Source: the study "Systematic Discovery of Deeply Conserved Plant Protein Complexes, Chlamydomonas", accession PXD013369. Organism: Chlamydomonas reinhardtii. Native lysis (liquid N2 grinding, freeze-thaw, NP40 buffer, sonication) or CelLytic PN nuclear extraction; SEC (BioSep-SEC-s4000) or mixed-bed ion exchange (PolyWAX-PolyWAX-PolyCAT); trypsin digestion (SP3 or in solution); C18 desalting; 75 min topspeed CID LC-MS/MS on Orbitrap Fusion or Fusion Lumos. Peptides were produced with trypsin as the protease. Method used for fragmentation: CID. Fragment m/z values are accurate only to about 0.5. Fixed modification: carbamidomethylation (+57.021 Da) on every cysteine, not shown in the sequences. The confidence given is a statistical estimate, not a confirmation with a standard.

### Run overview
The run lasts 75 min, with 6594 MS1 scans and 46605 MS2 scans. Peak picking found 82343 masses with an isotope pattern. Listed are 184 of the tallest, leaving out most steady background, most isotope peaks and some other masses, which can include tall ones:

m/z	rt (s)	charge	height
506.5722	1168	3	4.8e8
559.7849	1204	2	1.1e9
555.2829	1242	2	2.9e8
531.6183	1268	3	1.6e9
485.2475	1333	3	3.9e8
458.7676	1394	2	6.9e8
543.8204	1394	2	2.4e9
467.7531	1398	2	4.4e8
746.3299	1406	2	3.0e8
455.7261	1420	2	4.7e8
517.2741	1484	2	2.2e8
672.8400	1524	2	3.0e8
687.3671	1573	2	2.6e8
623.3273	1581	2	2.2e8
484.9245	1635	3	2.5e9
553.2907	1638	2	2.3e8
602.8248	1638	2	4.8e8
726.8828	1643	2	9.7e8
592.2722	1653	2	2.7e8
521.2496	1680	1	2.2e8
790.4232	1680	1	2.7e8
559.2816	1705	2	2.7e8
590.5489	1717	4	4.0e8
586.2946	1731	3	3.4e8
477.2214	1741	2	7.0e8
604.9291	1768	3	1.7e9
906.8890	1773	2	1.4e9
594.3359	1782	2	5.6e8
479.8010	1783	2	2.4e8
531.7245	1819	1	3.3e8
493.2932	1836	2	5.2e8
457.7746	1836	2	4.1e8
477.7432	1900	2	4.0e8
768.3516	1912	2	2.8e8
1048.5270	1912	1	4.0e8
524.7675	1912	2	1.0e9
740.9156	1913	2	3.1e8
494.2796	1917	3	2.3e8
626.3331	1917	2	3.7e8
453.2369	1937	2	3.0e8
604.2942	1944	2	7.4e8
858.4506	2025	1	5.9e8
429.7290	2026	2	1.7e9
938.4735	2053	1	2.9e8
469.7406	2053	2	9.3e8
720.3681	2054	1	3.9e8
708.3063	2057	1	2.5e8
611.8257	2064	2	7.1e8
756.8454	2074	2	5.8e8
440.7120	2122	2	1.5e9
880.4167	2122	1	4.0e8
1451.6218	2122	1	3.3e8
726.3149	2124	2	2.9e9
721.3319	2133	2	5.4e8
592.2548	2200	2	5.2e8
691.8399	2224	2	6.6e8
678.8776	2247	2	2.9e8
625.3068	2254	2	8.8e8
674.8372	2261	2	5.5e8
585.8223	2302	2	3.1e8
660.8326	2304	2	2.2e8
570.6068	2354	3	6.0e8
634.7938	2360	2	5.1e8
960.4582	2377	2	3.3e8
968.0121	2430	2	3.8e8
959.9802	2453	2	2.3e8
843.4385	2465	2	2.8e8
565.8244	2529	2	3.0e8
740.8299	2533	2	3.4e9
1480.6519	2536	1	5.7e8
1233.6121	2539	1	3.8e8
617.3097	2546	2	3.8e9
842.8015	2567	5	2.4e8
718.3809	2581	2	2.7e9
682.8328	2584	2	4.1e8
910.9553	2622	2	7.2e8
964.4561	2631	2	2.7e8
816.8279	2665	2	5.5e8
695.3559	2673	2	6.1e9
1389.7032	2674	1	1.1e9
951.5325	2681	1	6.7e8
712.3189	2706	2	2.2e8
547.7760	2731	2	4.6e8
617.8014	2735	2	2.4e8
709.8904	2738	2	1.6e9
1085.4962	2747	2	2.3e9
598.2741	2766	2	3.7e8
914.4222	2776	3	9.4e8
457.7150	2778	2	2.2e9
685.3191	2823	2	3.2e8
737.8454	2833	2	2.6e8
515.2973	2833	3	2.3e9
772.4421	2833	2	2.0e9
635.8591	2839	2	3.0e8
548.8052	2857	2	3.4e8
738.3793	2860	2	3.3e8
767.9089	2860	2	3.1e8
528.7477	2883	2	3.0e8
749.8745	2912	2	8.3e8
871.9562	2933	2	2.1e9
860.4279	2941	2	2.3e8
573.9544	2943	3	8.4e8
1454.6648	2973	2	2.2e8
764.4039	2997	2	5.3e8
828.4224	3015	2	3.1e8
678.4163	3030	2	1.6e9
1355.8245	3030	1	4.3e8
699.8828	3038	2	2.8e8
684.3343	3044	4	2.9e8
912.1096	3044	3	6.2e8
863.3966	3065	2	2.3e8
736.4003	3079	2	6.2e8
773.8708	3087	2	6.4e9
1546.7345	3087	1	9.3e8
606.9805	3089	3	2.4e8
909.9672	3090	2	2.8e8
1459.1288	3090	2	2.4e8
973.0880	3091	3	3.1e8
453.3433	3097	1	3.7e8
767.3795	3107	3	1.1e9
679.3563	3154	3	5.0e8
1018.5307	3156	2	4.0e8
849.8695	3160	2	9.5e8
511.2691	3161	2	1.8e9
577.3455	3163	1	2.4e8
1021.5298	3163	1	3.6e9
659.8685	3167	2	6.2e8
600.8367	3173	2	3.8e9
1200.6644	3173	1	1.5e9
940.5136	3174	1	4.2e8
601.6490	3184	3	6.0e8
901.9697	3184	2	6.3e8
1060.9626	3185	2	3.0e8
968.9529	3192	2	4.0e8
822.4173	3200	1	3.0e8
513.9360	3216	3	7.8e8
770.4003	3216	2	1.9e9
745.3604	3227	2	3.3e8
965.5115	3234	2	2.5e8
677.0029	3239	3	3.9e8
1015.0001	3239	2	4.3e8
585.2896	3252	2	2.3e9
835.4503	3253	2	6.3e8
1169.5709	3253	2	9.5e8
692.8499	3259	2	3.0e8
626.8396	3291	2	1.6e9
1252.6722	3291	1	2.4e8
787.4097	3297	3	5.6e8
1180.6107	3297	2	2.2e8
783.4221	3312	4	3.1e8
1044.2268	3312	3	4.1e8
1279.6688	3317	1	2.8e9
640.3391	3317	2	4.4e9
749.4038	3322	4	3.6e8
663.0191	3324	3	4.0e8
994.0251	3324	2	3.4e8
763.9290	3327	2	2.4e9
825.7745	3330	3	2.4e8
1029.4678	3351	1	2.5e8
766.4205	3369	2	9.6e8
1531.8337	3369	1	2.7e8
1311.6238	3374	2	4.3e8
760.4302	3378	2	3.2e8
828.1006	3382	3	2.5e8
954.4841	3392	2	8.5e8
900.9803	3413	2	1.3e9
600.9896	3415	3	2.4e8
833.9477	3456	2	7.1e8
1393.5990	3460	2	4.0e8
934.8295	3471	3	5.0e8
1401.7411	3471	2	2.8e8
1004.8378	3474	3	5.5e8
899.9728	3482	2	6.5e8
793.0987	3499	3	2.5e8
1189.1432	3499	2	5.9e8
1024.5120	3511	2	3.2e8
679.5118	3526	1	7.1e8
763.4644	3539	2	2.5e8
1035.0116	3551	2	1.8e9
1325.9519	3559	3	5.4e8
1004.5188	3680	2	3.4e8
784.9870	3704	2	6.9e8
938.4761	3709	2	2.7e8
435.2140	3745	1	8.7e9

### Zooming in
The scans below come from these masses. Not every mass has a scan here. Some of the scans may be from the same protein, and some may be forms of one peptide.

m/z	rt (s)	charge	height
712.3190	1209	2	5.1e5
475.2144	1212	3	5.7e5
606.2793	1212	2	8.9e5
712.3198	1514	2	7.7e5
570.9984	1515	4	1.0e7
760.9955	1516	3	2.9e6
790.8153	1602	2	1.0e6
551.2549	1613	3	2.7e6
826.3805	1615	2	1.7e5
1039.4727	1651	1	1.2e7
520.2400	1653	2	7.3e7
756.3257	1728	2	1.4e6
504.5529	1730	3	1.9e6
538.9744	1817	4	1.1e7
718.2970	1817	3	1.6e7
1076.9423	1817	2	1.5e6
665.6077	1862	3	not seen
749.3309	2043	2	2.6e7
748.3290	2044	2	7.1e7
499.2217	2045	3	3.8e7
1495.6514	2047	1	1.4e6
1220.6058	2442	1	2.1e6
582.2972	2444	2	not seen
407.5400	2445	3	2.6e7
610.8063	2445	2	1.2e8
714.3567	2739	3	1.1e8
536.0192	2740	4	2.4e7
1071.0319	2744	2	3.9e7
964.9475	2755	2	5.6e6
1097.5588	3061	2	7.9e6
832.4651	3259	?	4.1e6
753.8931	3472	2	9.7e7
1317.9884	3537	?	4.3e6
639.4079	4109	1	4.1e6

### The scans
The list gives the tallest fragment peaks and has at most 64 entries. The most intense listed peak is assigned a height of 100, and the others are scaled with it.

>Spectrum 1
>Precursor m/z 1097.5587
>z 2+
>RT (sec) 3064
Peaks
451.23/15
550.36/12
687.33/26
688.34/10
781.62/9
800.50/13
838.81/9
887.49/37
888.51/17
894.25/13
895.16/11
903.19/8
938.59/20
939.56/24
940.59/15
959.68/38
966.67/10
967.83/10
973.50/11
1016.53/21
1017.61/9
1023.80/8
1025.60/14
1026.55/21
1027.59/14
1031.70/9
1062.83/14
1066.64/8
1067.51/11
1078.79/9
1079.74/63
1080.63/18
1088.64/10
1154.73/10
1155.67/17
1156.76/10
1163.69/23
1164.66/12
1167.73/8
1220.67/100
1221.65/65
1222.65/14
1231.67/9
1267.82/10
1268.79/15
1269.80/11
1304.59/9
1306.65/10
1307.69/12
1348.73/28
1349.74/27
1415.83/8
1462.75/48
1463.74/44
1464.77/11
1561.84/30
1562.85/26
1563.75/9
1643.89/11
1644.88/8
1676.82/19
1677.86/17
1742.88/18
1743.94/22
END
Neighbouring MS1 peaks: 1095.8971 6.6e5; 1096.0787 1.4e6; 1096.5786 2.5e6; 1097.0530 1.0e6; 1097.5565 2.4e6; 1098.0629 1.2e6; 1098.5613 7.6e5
Peptide matches: {"FQLQDVNKGFESLHVFER with an M+1 precursor": "99%"}
Peaks accounted for: y3 +FER at 451.23 | y4 +V at 550.36 | y5 +H at 687.33 | y6 +L at 800.50 | y7 +S at 887.49 | y8 +E at 1016.53 | y9 +F at 1163.69 | y10 +G at 1220.67 | y11 +K at 1348.73 | y12 +N at 1462.75 | y13 +V at 1561.84 | y13^2+ at 781.62 | y14 +D at 1676.82 | y15^2+ +Q at 903.19 | y16^2+ +L at 959.68 | y17^2+ +Q at 1023.80 | b8 at 973.50 | b11 +GFE at 1306.65 | b14 +SLH at 1643.89 | b15 +V at 1742.88 | y5 iso1 at 688.34 | y7 iso1 at 888.51 | y8 iso1 at 1017.61 | y9 iso1 at 1164.66 | y10 iso1 at 1221.65 | y11 iso1 at 1349.74 | y12 iso1 at 1463.74 | y13 iso1 at 1562.85 | b14 iso1 at 1644.88 | y14 iso1 at 1677.86 | b15 iso1 at 1743.94

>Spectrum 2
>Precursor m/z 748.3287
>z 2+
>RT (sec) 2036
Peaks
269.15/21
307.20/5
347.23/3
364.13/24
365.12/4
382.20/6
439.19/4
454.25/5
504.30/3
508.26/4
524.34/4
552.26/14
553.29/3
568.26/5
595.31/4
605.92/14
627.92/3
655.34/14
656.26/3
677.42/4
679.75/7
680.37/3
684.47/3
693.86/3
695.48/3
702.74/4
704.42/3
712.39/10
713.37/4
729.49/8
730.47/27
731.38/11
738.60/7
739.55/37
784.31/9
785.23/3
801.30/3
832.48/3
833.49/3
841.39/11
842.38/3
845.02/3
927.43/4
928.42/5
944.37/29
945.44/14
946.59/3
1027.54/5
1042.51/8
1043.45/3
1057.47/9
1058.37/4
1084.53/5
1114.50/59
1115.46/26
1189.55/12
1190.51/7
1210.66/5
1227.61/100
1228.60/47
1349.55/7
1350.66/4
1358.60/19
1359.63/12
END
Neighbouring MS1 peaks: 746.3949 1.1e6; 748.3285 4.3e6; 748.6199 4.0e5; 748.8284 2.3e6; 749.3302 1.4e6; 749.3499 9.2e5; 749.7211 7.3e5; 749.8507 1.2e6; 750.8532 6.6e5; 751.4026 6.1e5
Peptide matches: {"HMLGLCESNFCK": "99%"}
Peaks accounted for: y2 +CK at 307.20 | y3 +F at 454.25 | y4 +N at 568.26 | y5 +S at 655.34 | y6 +E at 784.31 | y7 +C at 944.37 | y8 +L at 1057.47 | y9 +G at 1114.50 | y10 +L at 1227.61 | y11 +M at 1358.60 | b2 +HM at 269.15 | b3 +L at 382.20 | b4 +G at 439.19 | b5 +L at 552.26 | b6 +C at 712.39 | b7 +E at 841.39 | b8 +S at 928.42 | b9 +N at 1042.51 | b10 +F at 1189.55 | b11 +C at 1349.55 | y7-NH3 at 927.43 | b3-H2O at 364.13 | a5 at 524.34 | precursor-H2O^2+ at 739.55 | b3-H2O iso1 at 365.12 | b5 iso1 at 553.29 | y5 iso1 at 656.26 | b6 iso1 at 713.37 | y6 iso1 at 785.23 | b7 iso1 at 842.38 | y7 iso1 at 945.44 | b9 iso1 at 1043.45 | y8 iso1 at 1058.37 | y9 iso1 at 1115.46 | b10 iso1 at 1190.51 | y10 iso1 at 1228.60 | b11 iso1 at 1350.66 | y11 iso1 at 1359.63

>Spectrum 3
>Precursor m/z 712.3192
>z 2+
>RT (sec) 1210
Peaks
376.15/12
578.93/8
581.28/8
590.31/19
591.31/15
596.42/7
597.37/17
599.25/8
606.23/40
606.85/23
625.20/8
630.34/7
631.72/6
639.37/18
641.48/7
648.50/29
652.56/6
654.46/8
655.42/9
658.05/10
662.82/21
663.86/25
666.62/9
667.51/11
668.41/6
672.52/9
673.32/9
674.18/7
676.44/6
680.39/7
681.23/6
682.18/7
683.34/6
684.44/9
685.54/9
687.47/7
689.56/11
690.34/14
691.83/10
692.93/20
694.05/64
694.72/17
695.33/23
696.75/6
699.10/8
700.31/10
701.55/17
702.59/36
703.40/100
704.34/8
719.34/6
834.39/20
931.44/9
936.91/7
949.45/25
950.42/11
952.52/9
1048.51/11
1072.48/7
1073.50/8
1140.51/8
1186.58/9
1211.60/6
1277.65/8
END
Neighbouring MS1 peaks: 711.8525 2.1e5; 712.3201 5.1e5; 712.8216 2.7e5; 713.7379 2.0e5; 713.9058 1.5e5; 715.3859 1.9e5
Peptide matches: {"PDYVDDKFCHK": "99%"}
Peaks accounted for: y4 at 591.31 | y5 +K at 719.34 | y6 +D at 834.39 | y7 +D at 949.45 | y8 +V at 1048.51 | y9 +Y at 1211.60 | y9^2+ at 606.23 | y10^2+ +D at 663.86 | b3 +PDY at 376.15 | b5 +VD at 590.31 | b9 at 1140.51 | b10 +H at 1277.65 | b10^2+ at 639.37 | y7-H2O at 931.44 | precursor-H2O^2+ at 703.40 | y7 iso1 at 950.42

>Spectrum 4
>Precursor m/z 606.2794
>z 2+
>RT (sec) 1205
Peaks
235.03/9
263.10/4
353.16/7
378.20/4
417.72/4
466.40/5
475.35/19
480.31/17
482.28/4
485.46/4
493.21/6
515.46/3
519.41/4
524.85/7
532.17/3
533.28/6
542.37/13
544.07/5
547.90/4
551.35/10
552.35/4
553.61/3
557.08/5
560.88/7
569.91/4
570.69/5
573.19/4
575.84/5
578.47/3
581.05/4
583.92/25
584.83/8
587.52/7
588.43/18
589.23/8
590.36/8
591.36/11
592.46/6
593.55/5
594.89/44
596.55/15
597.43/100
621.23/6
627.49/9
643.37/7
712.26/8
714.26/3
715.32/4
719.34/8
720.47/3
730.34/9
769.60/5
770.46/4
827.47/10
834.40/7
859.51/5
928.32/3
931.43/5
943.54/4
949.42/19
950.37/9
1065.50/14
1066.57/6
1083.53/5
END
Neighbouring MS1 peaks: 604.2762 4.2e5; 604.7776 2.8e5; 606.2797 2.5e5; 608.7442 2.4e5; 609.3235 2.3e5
Relative to scan 3, this peptide measures about 212.08 Da lighter. Shared peaks include scan 3's y4, y5, y6 and y7. Shifted by that mass: scan 3's b5 to 378.20 (b3 here), b9 to 928.32 (b7 here), b10 to 1065.50 (b8 here).
Peptide matches: {"YVDDKFCHK": "99%"}
Peaks accounted for: y4 at 591.36 | y5 +K at 719.34 | y6 +D at 834.40 | y7 +D at 949.42 | b2 +YV at 263.10 | b3 +D at 378.20 | b4 +D at 493.21 | b5 +K at 621.23 | b7 +FC at 928.32 | b8 +H at 1065.50 | y7-H2O at 931.43 | a2 at 235.03 | y7^2+ or b4-H2O at 475.35 | precursor-H2O^2+ at 597.43 | y5 iso1 at 720.47 | y7 iso1 at 950.37 | b8 iso1 at 1066.57

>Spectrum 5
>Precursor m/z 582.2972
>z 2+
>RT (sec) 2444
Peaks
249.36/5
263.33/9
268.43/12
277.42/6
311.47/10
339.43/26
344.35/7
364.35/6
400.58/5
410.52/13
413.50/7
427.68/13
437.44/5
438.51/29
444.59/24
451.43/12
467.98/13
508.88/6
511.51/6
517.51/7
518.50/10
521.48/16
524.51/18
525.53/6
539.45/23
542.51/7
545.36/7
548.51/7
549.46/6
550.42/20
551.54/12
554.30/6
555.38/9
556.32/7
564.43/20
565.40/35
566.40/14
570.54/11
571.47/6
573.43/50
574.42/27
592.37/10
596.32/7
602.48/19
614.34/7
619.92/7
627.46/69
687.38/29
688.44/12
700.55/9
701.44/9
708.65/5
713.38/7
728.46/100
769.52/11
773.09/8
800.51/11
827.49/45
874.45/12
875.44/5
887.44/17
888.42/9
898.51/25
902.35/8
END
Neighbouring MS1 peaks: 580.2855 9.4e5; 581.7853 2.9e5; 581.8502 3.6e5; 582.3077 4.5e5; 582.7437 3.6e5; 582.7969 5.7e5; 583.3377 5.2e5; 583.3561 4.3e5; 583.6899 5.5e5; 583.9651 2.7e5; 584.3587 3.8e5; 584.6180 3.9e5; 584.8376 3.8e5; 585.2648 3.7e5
Peptide matches: {"FESLHVFER": "99%"}
Peaks accounted for: y3 +FER at 451.43 | y4 +V at 550.42 | y5 +H at 687.38 | y5^2+ at 344.35 | y6 +L at 800.51 | y7 +S at 887.44 | y7^2+ at 444.59 | y8^2+ +E at 508.88 | b3 +FES at 364.35 | b5 +LH at 614.34 | b6 +V at 713.38 | b5-H2O at 596.32 | a2 at 249.36 | precursor-H2O^2+ at 573.43 | y5 iso1 at 688.44 | y7 iso1 at 888.42

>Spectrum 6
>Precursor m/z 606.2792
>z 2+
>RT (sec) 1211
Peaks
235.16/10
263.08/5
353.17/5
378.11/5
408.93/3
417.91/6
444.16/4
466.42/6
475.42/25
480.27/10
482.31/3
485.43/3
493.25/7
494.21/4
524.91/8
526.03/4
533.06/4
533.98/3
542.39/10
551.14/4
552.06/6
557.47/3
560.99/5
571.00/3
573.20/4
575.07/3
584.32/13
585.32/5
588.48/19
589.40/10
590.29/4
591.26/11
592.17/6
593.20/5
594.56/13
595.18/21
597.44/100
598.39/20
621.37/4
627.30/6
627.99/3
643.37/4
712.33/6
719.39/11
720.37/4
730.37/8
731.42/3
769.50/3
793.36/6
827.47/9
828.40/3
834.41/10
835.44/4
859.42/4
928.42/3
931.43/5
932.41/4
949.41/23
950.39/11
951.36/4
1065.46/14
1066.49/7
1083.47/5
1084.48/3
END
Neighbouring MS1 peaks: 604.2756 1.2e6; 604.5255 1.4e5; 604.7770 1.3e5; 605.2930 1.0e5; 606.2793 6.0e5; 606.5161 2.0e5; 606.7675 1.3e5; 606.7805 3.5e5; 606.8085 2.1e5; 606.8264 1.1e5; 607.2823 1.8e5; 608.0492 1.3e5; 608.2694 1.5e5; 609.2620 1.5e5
The same precursor as scan 4 and at about the same time. Recurring here: that scan's b4, b5, b7, b8, y4, y5, y6 and y7.
Peptide matches: {"YVDDKFCHK": "99%"}
Peaks accounted for: y3 +CHK at 444.16 | y4 +F at 591.26 | y5 +K at 719.39 | y6 +D at 834.41 | y7 +D at 949.41 | y7^2+ at 475.42 | y8^2+ +V at 524.91 | b2 +YV at 263.08 | b3 +D at 378.11 | b4 +D at 493.25 | b5 +K at 621.37 | b7 +FC at 928.42 | b8 +H at 1065.46 | y7-H2O at 931.43 | a2 at 235.16 | precursor-H2O^2+ at 597.44 | y4 iso1 at 592.17 | y5 iso1 at 720.37 | y6 iso1 at 835.44 | y7 iso1 at 950.39 | b8 iso1 at 1066.49

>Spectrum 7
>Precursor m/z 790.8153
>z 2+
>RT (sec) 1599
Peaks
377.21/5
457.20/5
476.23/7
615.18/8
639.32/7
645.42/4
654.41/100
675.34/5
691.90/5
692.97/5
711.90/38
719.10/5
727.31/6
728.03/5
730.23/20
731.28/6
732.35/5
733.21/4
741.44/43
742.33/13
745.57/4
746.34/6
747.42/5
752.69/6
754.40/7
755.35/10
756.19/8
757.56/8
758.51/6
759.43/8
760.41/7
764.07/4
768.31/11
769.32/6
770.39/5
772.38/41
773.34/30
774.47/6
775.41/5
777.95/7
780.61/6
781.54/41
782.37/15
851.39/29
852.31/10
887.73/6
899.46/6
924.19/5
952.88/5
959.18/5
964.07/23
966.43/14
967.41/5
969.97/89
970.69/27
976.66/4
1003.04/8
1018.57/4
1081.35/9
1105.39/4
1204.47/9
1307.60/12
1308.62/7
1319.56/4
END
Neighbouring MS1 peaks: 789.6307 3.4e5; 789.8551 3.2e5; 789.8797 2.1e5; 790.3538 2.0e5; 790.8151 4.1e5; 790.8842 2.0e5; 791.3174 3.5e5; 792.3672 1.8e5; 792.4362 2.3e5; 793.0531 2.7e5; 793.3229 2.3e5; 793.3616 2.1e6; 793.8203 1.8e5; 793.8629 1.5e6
Peptide matches: {"GTDPEDDPDYVDDK": "99%"}
Peaks accounted for: y3 +DDK at 377.21 | y4 +V at 476.23 | y5 +Y at 639.32 | y6 +D at 754.40 | y7 +P at 851.39 | y8 +D at 966.43 | y9 +D at 1081.35 | y11 +PE at 1307.60 | y11^2+ at 654.41 | y12^2+ +D at 711.90 | b6 at 615.18 | b7 +D at 730.23 | b10 +PDY at 1105.39 | b11 +V at 1204.47 | b12 +D at 1319.56 | precursor-H2O^2+ at 781.54 | b7 iso1 at 731.28 | y7 iso1 at 852.31 | y8 iso1 at 967.41 | y11 iso1 at 1308.62

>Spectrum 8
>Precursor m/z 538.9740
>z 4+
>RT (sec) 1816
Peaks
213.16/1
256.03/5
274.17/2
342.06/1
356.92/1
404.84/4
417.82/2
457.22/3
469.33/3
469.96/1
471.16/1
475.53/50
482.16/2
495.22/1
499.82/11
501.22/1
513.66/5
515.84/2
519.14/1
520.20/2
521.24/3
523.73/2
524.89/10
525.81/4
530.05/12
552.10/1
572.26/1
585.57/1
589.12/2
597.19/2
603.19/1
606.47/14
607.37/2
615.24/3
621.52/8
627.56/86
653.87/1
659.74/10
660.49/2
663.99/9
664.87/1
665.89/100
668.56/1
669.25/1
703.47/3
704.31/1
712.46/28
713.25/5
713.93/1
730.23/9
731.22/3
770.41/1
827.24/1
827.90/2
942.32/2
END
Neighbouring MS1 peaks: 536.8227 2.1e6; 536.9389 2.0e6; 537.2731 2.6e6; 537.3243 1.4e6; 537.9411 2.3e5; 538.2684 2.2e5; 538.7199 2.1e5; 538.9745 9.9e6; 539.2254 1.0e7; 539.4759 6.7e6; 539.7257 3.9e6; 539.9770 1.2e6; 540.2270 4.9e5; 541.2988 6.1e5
Peptide matches: {"GTDPEDDPDYVDDKFCHK": "99%"}
Peaks accounted for: y6^2+ at 417.82 | y8^2+ +VD at 524.89 | y9^2+ +Y at 606.47 | y10^2+ +D at 663.99 | y11^2+ +P at 712.46 | y12^3+ +D at 513.66 | y15^3+ +PED at 627.56 | y16^3+ +D at 665.89 | b3 +GTD at 274.17 | b6 +PED at 615.24 | b7 +D at 730.23 | b9 +PD at 942.32 | b12^2+ +YVD at 660.49 | y11-H2O^2+ at 703.47 | b3-H2O at 256.03 | y11^3+ or y7^2+ at 475.53 | b7 iso1 at 731.22

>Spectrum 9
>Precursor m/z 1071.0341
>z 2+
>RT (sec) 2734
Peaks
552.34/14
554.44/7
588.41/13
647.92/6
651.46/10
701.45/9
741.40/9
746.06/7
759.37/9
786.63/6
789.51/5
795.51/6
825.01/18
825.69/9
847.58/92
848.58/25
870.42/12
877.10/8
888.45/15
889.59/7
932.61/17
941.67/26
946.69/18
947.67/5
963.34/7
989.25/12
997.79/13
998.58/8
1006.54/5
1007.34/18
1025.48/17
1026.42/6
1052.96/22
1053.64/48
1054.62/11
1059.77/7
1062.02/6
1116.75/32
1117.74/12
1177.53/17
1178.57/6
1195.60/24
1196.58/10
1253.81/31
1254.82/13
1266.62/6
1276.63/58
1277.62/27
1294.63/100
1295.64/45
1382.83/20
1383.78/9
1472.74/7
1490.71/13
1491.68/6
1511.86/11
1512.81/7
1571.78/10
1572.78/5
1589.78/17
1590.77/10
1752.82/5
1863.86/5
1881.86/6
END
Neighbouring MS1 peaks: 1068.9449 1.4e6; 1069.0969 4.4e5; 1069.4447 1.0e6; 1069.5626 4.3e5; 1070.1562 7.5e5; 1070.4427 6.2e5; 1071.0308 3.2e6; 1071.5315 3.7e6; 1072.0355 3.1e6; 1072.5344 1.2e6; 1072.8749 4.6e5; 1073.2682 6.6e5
Peptide matches: {"ESFEHEEHGLVPVVYELK": "99%"}
Peaks accounted for: y4 at 552.34 | y5 +V at 651.46 | y7 +PV at 847.58 | y8 +V at 946.69 | y9 +L at 1059.77 | y10 +G at 1116.75 | y11 +H at 1253.81 | y12 +E at 1382.83 | y13 +E at 1511.86 | y14^2+ +H at 825.01 | y16^2+ +FE at 963.34 | y17^2+ +S at 1006.54 | b6 at 759.37 | b7 +E at 888.45 | b8 +H at 1025.48 | b10 +GL at 1195.60 | b11 +V at 1294.63 | b11^2+ at 647.92 | b13 +PV at 1490.71 | b13^2+ at 746.06 | b14 +V at 1589.78 | b14^2+ at 795.51 | b15 +Y at 1752.82 | b15^2+ at 877.10 | b16 +E at 1881.86 | b16^2+ at 941.67 | b6-H2O at 741.40 | b7-H2O at 870.42 | b10-H2O at 1177.53 | b11-H2O at 1276.63 | b13-H2O at 1472.74 | b14-H2O at 1571.78 | b16-H2O at 1863.86 | a11 at 1266.62 | precursor-H2O^2+ at 1062.02 | y7 iso1 at 848.58 | y8 iso1 at 947.67 | b8 iso1 at 1026.42 | y10 iso1 at 1117.74 | b10 iso1 at 1196.58 | y11 iso1 at 1254.82 | b11-H2O iso1 at 1277.62 | b11 iso1 at 1295.64 | y12 iso1 at 1383.78 | b13 iso1 at 1491.68 | y13 iso1 at 1512.81 | b14-H2O iso1 at 1572.78 | b14 iso1 at 1590.77

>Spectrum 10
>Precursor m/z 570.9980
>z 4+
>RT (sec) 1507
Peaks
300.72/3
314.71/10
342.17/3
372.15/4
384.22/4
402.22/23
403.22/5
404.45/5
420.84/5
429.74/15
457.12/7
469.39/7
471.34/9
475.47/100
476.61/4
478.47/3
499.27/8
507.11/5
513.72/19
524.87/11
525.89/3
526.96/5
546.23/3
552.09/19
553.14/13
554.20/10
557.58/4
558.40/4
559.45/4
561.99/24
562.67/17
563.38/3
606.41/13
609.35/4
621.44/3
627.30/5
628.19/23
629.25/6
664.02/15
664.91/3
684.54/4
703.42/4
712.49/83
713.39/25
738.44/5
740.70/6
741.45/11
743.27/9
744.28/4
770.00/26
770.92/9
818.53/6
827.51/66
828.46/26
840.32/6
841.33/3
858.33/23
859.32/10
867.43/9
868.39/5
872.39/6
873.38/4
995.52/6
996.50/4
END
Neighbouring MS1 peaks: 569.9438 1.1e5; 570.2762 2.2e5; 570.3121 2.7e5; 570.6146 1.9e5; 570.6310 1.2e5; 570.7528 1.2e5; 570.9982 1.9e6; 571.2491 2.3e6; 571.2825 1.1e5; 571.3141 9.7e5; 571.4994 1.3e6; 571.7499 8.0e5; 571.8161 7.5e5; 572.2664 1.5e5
Compared with scan 8, this peptide measures about 128.10 Da heavier. The peaks in common include that scan's y8^2+, y9^2+, y10^2+ and y12^3+. Moved by the same mass: scan 8's b3 to 402.22 (b4 here), b6 to 743.27 (b7 here), b7 to 858.33 (b8 here).
Peptide matches: {"KGTDPEDDPDYVDDKFCHK": "99%"}
Peaks accounted for: y8^2+ at 524.87 | y9^2+ +Y at 606.41 | y10^2+ +D at 664.02 | y12^2+ +DP at 770.00 | y12^3+ at 513.72 | y13^2+ +D at 827.51 | y13^3+ at 552.09 | b4 at 402.22 | b5 +P at 499.27 | b6 +E at 628.19 | b6^2+ at 314.71 | b7 +D at 743.27 | b8 +D at 858.33 | b8^2+ at 429.74 | b4-H2O at 384.22 | b8-H2O at 840.32 | y11^3+ or y7^2+ at 475.47 | y11^2+ or b18^3+ at 712.49 | b4 iso1 at 403.22 | b6 iso1 at 629.25 | b7 iso1 at 744.28 | b8 iso1 at 859.32

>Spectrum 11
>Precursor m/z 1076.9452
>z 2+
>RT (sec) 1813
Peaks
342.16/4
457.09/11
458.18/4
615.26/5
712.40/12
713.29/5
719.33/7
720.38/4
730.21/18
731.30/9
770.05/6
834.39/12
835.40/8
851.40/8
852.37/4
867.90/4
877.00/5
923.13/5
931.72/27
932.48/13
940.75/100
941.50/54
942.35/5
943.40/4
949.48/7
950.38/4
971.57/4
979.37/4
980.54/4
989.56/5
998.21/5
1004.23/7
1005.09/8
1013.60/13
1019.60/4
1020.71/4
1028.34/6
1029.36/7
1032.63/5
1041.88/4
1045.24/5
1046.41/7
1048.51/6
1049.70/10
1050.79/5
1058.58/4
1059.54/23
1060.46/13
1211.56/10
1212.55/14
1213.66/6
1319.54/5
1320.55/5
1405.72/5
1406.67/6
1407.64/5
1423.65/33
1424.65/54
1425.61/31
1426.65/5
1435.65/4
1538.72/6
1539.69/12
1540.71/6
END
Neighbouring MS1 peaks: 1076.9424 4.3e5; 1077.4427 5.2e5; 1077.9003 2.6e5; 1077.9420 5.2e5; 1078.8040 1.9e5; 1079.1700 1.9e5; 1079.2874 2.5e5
Same neutral mass as scan 8, at another charge and at about the same time. Shared peaks include scan 8's b6, b7, b9 and y11^2+.
Peptide matches: {"GTDPEDDPDYVDDKFCHK": "99%"}
Peaks accounted for: y5 at 719.33 | y6 +D at 834.39 | y7 +D at 949.48 | y8 +V at 1048.51 | y9 +Y at 1211.56 | y11 +PD at 1423.65 | y11^2+ at 712.40 | y12 +D at 1538.72 | y15^2+ +PED at 940.75 | b6 at 615.26 | b7 +D at 730.21 | b9 +PD at 942.35 | b12 +YVD at 1319.54 | y11-H2O at 1405.72 | y5 iso1 at 720.38 | b7 iso1 at 731.30 | b9 iso1 at 943.40 | y7 iso1 at 950.38

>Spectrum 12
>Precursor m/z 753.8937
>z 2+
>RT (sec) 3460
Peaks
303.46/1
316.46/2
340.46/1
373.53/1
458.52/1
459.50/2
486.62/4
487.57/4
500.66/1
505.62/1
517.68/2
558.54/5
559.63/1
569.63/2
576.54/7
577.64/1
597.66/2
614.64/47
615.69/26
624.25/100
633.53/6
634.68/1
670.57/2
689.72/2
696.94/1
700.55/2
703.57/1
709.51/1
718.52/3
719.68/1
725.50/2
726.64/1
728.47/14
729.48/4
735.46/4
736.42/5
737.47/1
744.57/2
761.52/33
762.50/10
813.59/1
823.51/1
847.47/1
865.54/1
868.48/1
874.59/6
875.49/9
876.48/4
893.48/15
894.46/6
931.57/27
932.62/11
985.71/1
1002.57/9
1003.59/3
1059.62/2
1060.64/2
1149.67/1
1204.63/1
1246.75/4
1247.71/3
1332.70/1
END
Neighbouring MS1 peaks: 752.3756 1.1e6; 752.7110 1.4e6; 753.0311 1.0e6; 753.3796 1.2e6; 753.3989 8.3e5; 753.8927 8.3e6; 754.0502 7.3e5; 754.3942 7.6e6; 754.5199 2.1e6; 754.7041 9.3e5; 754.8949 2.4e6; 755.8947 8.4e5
Peptide matches: {"EMPFAGLFPTLQR": "99%"}
Peaks accounted for: y5 at 614.64 | y6 +F at 761.52 | y7 +L at 874.59 | y8 +G at 931.57 | y9 +A at 1002.57 | y11 +PF at 1246.75 | y11^2+ at 624.25 | b6 at 633.53 | b8 +LF at 893.48 | b7-H2O at 728.47 | b8-H2O at 875.49 | a7 at 718.52 | b6 iso1 at 634.68 | b7-H2O iso1 at 729.48 | y6 iso1 at 762.50 | b8 iso1 at 894.46 | y8 iso1 at 932.62 | y9 iso1 at 1003.59 | y11 iso1 at 1247.71

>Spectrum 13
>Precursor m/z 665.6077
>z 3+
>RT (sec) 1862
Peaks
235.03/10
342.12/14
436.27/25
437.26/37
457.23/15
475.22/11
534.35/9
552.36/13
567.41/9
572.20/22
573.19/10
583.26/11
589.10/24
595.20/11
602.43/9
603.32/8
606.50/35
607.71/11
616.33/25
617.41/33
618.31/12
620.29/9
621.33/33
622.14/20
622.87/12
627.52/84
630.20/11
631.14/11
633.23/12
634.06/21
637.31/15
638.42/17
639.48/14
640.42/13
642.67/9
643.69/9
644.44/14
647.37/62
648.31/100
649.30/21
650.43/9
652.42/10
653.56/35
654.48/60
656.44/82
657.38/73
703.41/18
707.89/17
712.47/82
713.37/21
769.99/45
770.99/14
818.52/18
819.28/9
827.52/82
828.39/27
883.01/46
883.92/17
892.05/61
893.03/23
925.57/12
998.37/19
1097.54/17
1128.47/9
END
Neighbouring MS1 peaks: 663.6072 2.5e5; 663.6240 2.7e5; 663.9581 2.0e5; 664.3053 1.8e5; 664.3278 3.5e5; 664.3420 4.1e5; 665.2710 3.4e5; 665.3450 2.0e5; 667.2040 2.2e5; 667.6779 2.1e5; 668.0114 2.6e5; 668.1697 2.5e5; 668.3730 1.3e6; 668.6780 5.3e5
Against scan 8, this peptide measures about 158.07 Da lighter. The peaks in common include that scan's y9^2+, y11^2+ and y15^3+. Shifted by that mass: scan 8's b6 to 457.23 (b4 here), b7 to 572.20 (b5 here).
Peptide matches: {"DPEDDPDYVDDKFCHK": "90%"}
Peaks accounted for: y9^2+ at 606.50 | y11^2+ +PD at 712.47 | y12^2+ +D at 769.99 | y13^2+ +D at 827.52 | y14^2+ +E at 892.05 | y14^3+ at 595.20 | y15^3+ +P at 627.52 | b3 +DPE at 342.12 | b4 +D at 457.23 | b5 +D at 572.20 | y7^2+ or y11^3+ at 475.22 | b5 iso1 at 573.19

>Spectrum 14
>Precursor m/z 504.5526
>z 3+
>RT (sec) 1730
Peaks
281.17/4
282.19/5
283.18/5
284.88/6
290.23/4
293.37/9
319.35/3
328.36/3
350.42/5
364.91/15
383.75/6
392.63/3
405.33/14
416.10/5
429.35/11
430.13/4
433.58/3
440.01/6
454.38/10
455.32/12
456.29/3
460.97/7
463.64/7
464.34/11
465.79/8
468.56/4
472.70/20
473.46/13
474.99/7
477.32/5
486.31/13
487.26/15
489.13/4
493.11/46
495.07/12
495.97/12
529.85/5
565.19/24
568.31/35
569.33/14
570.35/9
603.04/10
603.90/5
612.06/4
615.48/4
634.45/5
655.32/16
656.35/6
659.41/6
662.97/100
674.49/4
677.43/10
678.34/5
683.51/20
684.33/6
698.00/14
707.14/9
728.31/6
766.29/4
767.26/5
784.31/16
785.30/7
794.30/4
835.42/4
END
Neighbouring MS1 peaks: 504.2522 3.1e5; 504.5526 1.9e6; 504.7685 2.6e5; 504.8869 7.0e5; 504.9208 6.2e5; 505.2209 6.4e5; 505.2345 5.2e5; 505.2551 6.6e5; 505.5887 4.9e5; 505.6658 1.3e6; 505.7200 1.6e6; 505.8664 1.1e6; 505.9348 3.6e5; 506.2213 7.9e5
Against scan 2, this peptide measures about 15.99 Da heavier. Shared peaks include scan 2's y3, y5 and y6. Shifted by that mass: scan 2's b4 to 455.32, b6 to 728.31.
Peptide matches: {"HM[Oxidation]LGLCESNFCK": "99%"}
Peaks accounted for: y3 +FCK at 454.38 | y5 +SN at 655.32 | y6 +E at 784.31 | b4 at 455.32 | b6 +LC at 728.31 | b6^2+ at 364.91 | b7^2+ +E at 429.35 | b11^2+ at 683.51 | y7^2+ or b8^2+ at 472.70 | y4 or b5 at 568.31 | b4 iso1 at 456.29 | y5 iso1 at 656.35 | y6 iso1 at 785.30

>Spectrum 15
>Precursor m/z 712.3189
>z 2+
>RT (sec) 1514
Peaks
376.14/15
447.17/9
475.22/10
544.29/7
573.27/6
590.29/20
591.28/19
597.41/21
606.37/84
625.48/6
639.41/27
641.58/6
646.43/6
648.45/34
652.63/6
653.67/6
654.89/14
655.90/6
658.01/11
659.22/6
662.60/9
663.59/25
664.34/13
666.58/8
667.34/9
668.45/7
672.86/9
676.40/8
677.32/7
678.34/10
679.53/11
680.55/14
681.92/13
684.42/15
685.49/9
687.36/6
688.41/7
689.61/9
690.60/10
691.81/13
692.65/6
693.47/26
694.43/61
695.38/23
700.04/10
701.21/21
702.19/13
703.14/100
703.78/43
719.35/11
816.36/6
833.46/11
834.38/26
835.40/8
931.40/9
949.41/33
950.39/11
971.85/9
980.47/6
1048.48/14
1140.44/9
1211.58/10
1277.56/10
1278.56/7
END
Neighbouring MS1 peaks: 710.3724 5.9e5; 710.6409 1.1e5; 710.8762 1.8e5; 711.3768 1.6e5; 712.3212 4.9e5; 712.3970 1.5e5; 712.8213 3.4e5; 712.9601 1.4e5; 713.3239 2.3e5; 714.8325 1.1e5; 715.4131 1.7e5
Same precursor as scan 3, but 5 min later. Recurring here: that scan's b10^2+, y4, y5, y6, y7, y8, y9 and y9^2+.
Peptide matches: {"PDYVDDKFCHK": "99%"}
Peaks accounted for: y4 at 591.28 | y5 +K at 719.35 | y6 +D at 834.38 | y7 +D at 949.41 | y8 +V at 1048.48 | y9 +Y at 1211.58 | y9^2+ at 606.37 | b3 +PDY at 376.14 | b4 +V at 475.22 | b5 +D at 590.29 | b7 +DK at 833.46 | b8 +F at 980.47 | b9 +C at 1140.44 | b10 +H at 1277.56 | b10^2+ at 639.41 | y4-H2O at 573.27 | y7-H2O at 931.40 | b6-H2O at 687.36 | a4 at 447.17 | precursor-H2O^2+ at 703.14 | y6 iso1 at 835.40 | y7 iso1 at 950.39 | b10 iso1 at 1278.56

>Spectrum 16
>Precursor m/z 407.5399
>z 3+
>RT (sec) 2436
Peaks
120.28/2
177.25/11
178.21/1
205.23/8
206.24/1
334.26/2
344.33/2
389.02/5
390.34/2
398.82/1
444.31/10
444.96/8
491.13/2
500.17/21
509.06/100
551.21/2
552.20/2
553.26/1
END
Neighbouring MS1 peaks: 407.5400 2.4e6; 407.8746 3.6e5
Peptide matches: {"GFESLHVFER": "90%"}
Peaks accounted for: y7^2+ at 444.31 | y8^2+ +E at 509.06 | b2 +GF at 205.23 | a2 at 177.25 | y8-H2O^2+ or y8-NH3^2+ at 500.17 | F immonium at 120.28

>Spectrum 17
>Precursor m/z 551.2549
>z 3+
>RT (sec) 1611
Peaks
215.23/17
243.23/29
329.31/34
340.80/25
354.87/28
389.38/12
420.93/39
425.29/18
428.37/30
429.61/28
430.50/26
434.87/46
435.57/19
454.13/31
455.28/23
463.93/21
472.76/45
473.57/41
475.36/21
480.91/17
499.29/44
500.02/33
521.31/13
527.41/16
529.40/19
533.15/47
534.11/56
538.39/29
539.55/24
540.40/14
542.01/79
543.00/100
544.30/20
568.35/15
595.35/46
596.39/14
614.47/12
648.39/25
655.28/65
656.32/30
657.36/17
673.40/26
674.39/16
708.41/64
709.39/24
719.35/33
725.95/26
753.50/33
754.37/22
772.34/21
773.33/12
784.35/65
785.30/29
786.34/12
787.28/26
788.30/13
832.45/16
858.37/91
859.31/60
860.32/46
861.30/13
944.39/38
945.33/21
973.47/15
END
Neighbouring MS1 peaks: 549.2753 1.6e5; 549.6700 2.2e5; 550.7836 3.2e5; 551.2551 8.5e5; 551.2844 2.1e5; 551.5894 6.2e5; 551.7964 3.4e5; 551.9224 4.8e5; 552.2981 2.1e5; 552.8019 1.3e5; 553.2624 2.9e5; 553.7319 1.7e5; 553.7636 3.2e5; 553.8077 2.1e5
Relative to scan 2, this peptide measures about 156.10 Da heavier. Recurring here: scan 2's y3, y4, y5, y6 and y7. Shifted by that mass: that scan's b2 to 425.29 (b3 here), b3 to 538.39 (b4 here), b4 to 595.35 (b5 here), b5 to 708.41 (b6 here).
Peptide matches: {"RHMLGLCESNFCK": "99%"}
Peaks accounted for: y3 +FCK at 454.13 | y4 +N at 568.35 | y5 +S at 655.28 | y6 +E at 784.35 | y7 +C at 944.39 | y7^2+ at 472.76 | y8^2+ +L at 529.40 | y10^2+ +LG at 614.47 | b3 +RHM at 425.29 | b4 +L at 538.39 | b5 +G at 595.35 | b6 +L at 708.41 | b6^2+ at 354.87 | b7^2+ +C at 434.87 | b8^2+ +E at 499.29 | b9^2+ +S at 543.00 | b11^2+ +NF at 673.40 | b12^2+ +C at 753.50 | b4-NH3 at 521.31 | b5 iso1 at 596.39 | y5 iso1 at 656.32 | b6 iso1 at 709.39 | y6 iso1 at 785.30 | y7 iso1 at 945.33

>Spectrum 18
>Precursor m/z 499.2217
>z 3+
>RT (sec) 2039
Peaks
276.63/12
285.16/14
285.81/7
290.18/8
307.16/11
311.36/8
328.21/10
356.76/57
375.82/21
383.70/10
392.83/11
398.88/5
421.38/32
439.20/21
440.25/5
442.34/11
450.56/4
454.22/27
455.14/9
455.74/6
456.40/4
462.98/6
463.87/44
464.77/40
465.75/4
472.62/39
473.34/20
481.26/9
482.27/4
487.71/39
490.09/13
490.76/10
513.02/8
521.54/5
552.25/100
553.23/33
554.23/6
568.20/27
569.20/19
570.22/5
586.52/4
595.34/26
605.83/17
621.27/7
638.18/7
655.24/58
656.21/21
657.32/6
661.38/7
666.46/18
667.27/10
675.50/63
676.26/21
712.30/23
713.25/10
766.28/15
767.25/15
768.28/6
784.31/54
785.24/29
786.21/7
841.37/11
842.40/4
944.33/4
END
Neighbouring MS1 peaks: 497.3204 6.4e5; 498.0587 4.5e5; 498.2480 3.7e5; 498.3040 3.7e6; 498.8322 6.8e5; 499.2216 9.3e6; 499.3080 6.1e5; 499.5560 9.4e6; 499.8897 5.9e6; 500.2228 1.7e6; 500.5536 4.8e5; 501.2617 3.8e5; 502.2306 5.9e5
The same neutral mass as scan 2, at another charge and at about the same time. Recurring here: that scan's b6, b7, y2, y3, y4, y5, y6 and y7.
Peptide matches: {"HMLGLCESNFCK": "99%"}
Peaks accounted for: y2 +CK at 307.16 | y3 +F at 454.22 | y4 +N at 568.20 | y5 +S at 655.24 | y5^2+ at 328.21 | y6 +E at 784.31 | y6^2+ at 392.83 | y7 +C at 944.33 | y7^2+ at 472.62 | b4 at 439.20 | b5 +L at 552.25 | b5^2+ at 276.63 | b6 +C at 712.30 | b6^2+ at 356.76 | b7 +E at 841.37 | b7^2+ at 421.38 | b10^2+ +SNF at 595.34 | b11^2+ +C at 675.50 | y5-NH3 at 638.18 | y6-H2O at 766.28 | b8-H2O^2+ at 455.74 | b11-H2O^2+ at 666.46 | b4 iso1 at 440.25 | y3 iso1 at 455.14 | b5 iso1 at 553.23 | y5 iso1 at 656.21 | b6 iso1 at 713.25 | y6 iso1 at 785.24 | b7 iso1 at 842.40

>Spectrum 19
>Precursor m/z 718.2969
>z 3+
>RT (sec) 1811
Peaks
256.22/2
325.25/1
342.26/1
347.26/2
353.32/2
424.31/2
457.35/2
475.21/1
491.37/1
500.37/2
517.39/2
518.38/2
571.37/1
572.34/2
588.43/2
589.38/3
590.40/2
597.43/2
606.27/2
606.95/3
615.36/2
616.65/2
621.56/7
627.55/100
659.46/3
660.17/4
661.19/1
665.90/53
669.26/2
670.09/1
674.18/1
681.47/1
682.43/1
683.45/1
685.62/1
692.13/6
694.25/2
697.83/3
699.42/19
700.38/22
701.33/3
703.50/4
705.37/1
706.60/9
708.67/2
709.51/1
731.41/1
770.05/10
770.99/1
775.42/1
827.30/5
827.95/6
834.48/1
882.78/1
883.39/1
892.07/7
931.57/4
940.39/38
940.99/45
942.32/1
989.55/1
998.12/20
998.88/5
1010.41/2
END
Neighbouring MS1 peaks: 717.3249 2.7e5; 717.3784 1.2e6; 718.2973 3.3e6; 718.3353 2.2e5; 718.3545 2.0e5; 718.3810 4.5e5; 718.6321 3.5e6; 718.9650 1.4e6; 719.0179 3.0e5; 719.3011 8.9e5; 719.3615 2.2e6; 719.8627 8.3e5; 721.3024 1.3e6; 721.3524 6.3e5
The same neutral mass as scan 8, in a different charge state and at about the same time. Recurring here: scan 8's b6, y9^2+, y15^3+ and y16^3+.
Peptide matches: {"GTDPEDDPDYVDDKFCHK": "99%"}
Peaks accounted for: y9^2+ at 606.27 | y12^2+ +DPD at 770.05 | y14^2+ +ED at 892.07 | y15^2+ +P at 940.39 | y15^3+ at 627.55 | y16^2+ +D at 998.12 | y16^3+ at 665.90 | y17^3+ +T at 699.42 | b6 at 615.36 | y11-H2O^2+ at 703.50 | b3-H2O at 256.22

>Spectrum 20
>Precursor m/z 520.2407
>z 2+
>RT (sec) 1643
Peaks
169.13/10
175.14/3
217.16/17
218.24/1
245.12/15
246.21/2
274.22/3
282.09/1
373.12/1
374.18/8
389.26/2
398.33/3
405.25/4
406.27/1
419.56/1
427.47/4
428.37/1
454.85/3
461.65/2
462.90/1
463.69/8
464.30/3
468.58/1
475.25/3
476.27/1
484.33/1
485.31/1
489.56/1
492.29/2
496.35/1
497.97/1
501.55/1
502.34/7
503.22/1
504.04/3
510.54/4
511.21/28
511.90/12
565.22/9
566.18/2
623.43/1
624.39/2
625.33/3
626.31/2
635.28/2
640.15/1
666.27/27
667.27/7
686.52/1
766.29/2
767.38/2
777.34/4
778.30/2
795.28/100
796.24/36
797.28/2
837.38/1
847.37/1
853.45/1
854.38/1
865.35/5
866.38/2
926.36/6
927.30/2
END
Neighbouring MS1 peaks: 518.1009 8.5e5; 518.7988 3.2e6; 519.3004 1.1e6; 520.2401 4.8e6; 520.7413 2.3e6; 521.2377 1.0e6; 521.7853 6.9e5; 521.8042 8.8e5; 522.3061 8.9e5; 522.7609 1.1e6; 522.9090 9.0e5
Peptide matches: {"LMETCMVR": "99%"}
Peaks accounted for: y1 +R at 175.14 | y2 +V at 274.22 | y3 +M at 405.25 | y4 +C at 565.22 | y5 +T at 666.27 | y6 +E at 795.28 | y6^2+ at 398.33 | y7 +M at 926.36 | y7^2+ at 463.69 | b2 +LM at 245.12 | b3 +E at 374.18 | b4 +T at 475.25 | b5 +C at 635.28 | b7 +MV at 865.35 | y6-H2O at 777.34 | a2 at 217.16 | precursor-H2O^2+ at 511.21 | y3 iso1 at 406.27 | b4 iso1 at 476.27 | y4 iso1 at 566.18 | y5 iso1 at 667.27 | y6 iso1 at 796.24 | b7 iso1 at 866.38 | y7 iso1 at 927.30

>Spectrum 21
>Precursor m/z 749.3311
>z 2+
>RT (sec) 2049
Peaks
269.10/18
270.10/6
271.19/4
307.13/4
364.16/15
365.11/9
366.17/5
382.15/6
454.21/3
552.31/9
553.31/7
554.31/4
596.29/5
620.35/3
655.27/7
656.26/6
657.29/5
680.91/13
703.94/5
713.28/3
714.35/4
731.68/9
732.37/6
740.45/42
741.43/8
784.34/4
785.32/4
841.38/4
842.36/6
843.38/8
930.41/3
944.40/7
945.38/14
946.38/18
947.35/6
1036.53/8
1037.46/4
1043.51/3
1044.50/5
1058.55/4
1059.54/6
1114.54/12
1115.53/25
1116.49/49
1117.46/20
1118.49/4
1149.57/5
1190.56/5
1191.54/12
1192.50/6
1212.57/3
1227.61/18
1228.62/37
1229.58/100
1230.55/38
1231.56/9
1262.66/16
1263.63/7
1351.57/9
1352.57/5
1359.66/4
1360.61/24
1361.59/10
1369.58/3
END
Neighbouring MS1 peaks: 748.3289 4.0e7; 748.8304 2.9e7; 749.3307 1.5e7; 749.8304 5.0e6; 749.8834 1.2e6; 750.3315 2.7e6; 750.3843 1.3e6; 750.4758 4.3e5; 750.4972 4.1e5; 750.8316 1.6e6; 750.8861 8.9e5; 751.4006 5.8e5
Peptide matches: {"HMLGLCESNFCK with an M+2 precursor": "50%", "HMLGLCESN[Deamidated]FCK with an M+1 precursor": "40%"}
A deamidated peptide is hard to tell from a heavier isotope of the unmodified one.
Fragments explained for the leading candidate: y2 +CK at 307.13 | y3 +F at 454.21 | y5 +SN at 655.27 | y6 +E at 784.34 | y7 +C at 944.40 | y9 +GL at 1114.54 | y10 +L at 1227.61 | b2 +HM at 269.10 | b3 +L at 382.15 | b5 +GL at 552.31 | b7 +CE at 841.38 | b3-H2O at 364.16

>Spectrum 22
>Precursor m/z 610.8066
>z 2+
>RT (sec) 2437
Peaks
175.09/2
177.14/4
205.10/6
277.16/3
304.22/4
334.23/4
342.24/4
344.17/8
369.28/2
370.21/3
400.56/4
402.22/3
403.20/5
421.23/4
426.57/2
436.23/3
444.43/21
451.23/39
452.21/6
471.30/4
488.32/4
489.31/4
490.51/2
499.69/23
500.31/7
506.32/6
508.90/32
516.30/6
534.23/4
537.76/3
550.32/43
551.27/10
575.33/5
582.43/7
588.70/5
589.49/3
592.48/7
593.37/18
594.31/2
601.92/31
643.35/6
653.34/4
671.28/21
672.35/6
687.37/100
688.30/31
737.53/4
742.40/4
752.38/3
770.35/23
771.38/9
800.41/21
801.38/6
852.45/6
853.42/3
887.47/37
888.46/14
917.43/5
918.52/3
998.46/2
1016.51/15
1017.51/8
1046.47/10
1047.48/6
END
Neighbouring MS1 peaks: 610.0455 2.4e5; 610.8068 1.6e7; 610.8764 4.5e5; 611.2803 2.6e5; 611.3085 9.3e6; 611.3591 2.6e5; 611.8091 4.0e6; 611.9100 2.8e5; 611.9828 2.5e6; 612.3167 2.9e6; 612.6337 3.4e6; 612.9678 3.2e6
Same neutral mass as scan 16, at another charge and at about the same time. Recurring here: that scan's b2, y7^2+ and y8^2+.
Peptide matches: {"GFESLHVFER": "99%"}
Peaks accounted for: y1 +R at 175.09 | y2 +E at 304.22 | y3 +F at 451.23 | y4 +V at 550.32 | y5 +H at 687.37 | y5^2+ at 344.17 | y6 +L at 800.41 | y7 +S at 887.47 | y7^2+ at 444.43 | y8 +E at 1016.51 | y8^2+ at 508.90 | y9^2+ +F at 582.43 | b2 +GF at 205.10 | b3 +E at 334.23 | b4 +S at 421.23 | b5 +L at 534.23 | b6 +H at 671.28 | b7 +V at 770.35 | b8 +F at 917.43 | b9 +E at 1046.47 | y8-H2O at 998.46 | y8-H2O^2+ at 499.69 | b4-H2O at 403.20 | b5-H2O at 516.30 | b6-H2O at 653.34 | b7-H2O at 752.38 | a2 at 177.14 | a6 at 643.35 | a7 at 742.40 | precursor-H2O^2+ at 601.92 | y3 iso1 at 452.21 | y4 iso1 at 551.27 | b6 iso1 at 672.35 | y5 iso1 at 688.30 | b7 iso1 at 771.38 | y6 iso1 at 801.38 | y7 iso1 at 888.46 | b8 iso1 at 918.52 | y8 iso1 at 1017.51 | b9 iso1 at 1047.48

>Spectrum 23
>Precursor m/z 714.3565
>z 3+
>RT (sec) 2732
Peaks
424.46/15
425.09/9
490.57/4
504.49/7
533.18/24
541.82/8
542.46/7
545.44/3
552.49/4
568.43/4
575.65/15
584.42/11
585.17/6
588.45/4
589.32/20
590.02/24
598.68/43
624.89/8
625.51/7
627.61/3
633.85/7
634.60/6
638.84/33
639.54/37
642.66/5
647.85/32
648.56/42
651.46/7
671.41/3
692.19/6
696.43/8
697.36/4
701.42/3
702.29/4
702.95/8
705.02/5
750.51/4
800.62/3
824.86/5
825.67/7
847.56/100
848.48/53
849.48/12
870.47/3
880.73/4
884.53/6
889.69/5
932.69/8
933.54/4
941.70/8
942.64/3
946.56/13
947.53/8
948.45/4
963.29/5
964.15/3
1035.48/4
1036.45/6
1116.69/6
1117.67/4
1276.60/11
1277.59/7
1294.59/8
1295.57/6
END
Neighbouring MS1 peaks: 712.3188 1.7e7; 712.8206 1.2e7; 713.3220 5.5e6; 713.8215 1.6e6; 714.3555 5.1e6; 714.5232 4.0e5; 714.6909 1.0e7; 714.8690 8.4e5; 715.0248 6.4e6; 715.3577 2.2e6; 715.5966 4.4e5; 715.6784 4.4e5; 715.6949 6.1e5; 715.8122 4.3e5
The same neutral mass as scan 9, at another charge and at about the same time. The peaks in common include scan 9's b11^2+, y4, y5, y7, y8, y10, y14^2+ and y16^2+.
Peptide matches: {"ESFEHEEHGLVPVVYELK": "99%"}
Peaks accounted for: y4 at 552.49 | y5 +V at 651.46 | y6 +V at 750.51 | y7 +P at 847.56 | y7^2+ at 424.46 | y8 +V at 946.56 | y10 +GL at 1116.69 | y11^2+ +H at 627.61 | y12^2+ +E at 692.19 | y14^2+ +HE at 824.86 | y15^2+ +E at 889.69 | y16^2+ +F at 963.29 | b9^2+ at 541.82 | b10^2+ +L at 598.68 | b11 +V at 1294.59 | b11^2+ at 647.85 | b12^2+ +P at 696.43 | b10-H2O^2+ at 589.32 | b11-H2O at 1276.60 | b11-H2O^2+ at 638.84 | b16-H2O^2+ at 932.69 | b9-H2O^2+ or b9-NH3^2+ at 533.18 | y7 iso1 at 848.48 | y8 iso1 at 947.53 | y10 iso1 at 1117.67 | b11-H2O iso1 at 1277.59 | b11 iso1 at 1295.57

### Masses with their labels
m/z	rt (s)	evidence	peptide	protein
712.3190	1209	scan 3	PDYVDDKFCHK	Uncharacterized protein (A0A2K3D970)
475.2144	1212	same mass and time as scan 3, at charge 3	PDYVDDKFCHK	Uncharacterized protein (A0A2K3D970)
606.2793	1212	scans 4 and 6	YVDDKFCHK	Uncharacterized protein (A0A2K3D970)
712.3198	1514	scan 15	PDYVDDKFCHK	Uncharacterized protein (A0A2K3D970)
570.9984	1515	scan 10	KGTDPEDDPDYVDDKFCHK	Uncharacterized protein (A0A2K3D970)
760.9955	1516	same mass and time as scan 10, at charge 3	KGTDPEDDPDYVDDKFCHK	Uncharacterized protein (A0A2K3D970)
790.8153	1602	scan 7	GTDPEDDPDYVDDK	Uncharacterized protein (A0A2K3D970)
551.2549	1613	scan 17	RHMLGLCESNFCK	Uncharacterized protein (A0A2K3D970)
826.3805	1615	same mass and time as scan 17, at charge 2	RHMLGLCESNFCK	Uncharacterized protein (A0A2K3D970)
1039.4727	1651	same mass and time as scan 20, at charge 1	LMETCMVR	Uncharacterized protein (A0A2K3D970)
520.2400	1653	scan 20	LMETCMVR	Uncharacterized protein (A0A2K3D970)
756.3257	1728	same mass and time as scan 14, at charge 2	HM[Oxidation]LGLCESNFCK	Uncharacterized protein (A0A2K3D970)
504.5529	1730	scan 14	HM[Oxidation]LGLCESNFCK	Uncharacterized protein (A0A2K3D970)
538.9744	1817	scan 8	GTDPEDDPDYVDDKFCHK	Uncharacterized protein (A0A2K3D970)
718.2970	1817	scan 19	GTDPEDDPDYVDDKFCHK	Uncharacterized protein (A0A2K3D970)
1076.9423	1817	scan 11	GTDPEDDPDYVDDKFCHK	Uncharacterized protein (A0A2K3D970)
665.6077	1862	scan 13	DPEDDPDYVDDKFCHK	Uncharacterized protein (A0A2K3D970)
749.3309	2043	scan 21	HMLGLCESNFCK with an M+2 precursor (uncertain)	Uncharacterized protein (A0A2K3D970)
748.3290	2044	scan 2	HMLGLCESNFCK	Uncharacterized protein (A0A2K3D970)
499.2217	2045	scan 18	HMLGLCESNFCK	Uncharacterized protein (A0A2K3D970)
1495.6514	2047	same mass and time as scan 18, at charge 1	HMLGLCESNFCK	Uncharacterized protein (A0A2K3D970)
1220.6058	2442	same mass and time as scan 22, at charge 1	GFESLHVFER	Uncharacterized protein (A0A2K3D970)
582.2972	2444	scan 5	FESLHVFER	Uncharacterized protein (A0A2K3D970)
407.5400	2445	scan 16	GFESLHVFER	Uncharacterized protein (A0A2K3D970)
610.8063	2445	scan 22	GFESLHVFER	Uncharacterized protein (A0A2K3D970)
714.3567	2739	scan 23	ESFEHEEHGLVPVVYELK	Uncharacterized protein (A0A2K3D970)
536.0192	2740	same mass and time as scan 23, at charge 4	ESFEHEEHGLVPVVYELK	Uncharacterized protein (A0A2K3D970)
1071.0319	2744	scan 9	ESFEHEEHGLVPVVYELK	Uncharacterized protein (A0A2K3D970)
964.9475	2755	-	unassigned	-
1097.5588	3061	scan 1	FQLQDVNKGFESLHVFER with an M+1 precursor	Uncharacterized protein (A0A2K3D970)
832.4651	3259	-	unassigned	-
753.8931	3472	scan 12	EMPFAGLFPTLQR	Uncharacterized protein (A0A2K3D970)
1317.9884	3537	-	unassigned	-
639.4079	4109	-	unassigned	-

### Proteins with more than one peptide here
- Scans 1, 2, 3, 4, 5, 6, 7, 8, 9, 10, 11, 12, 13, 14, 15, 16, 17, 18, 19, 20, 21, 22 and 23: 14 peptides of Uncharacterized protein (CHLRE_10g421300v5, A0A2K3D970). These scans cover residues 38-56, 69-81, 150-167, 177-202 and 206-218 of its 372 residues.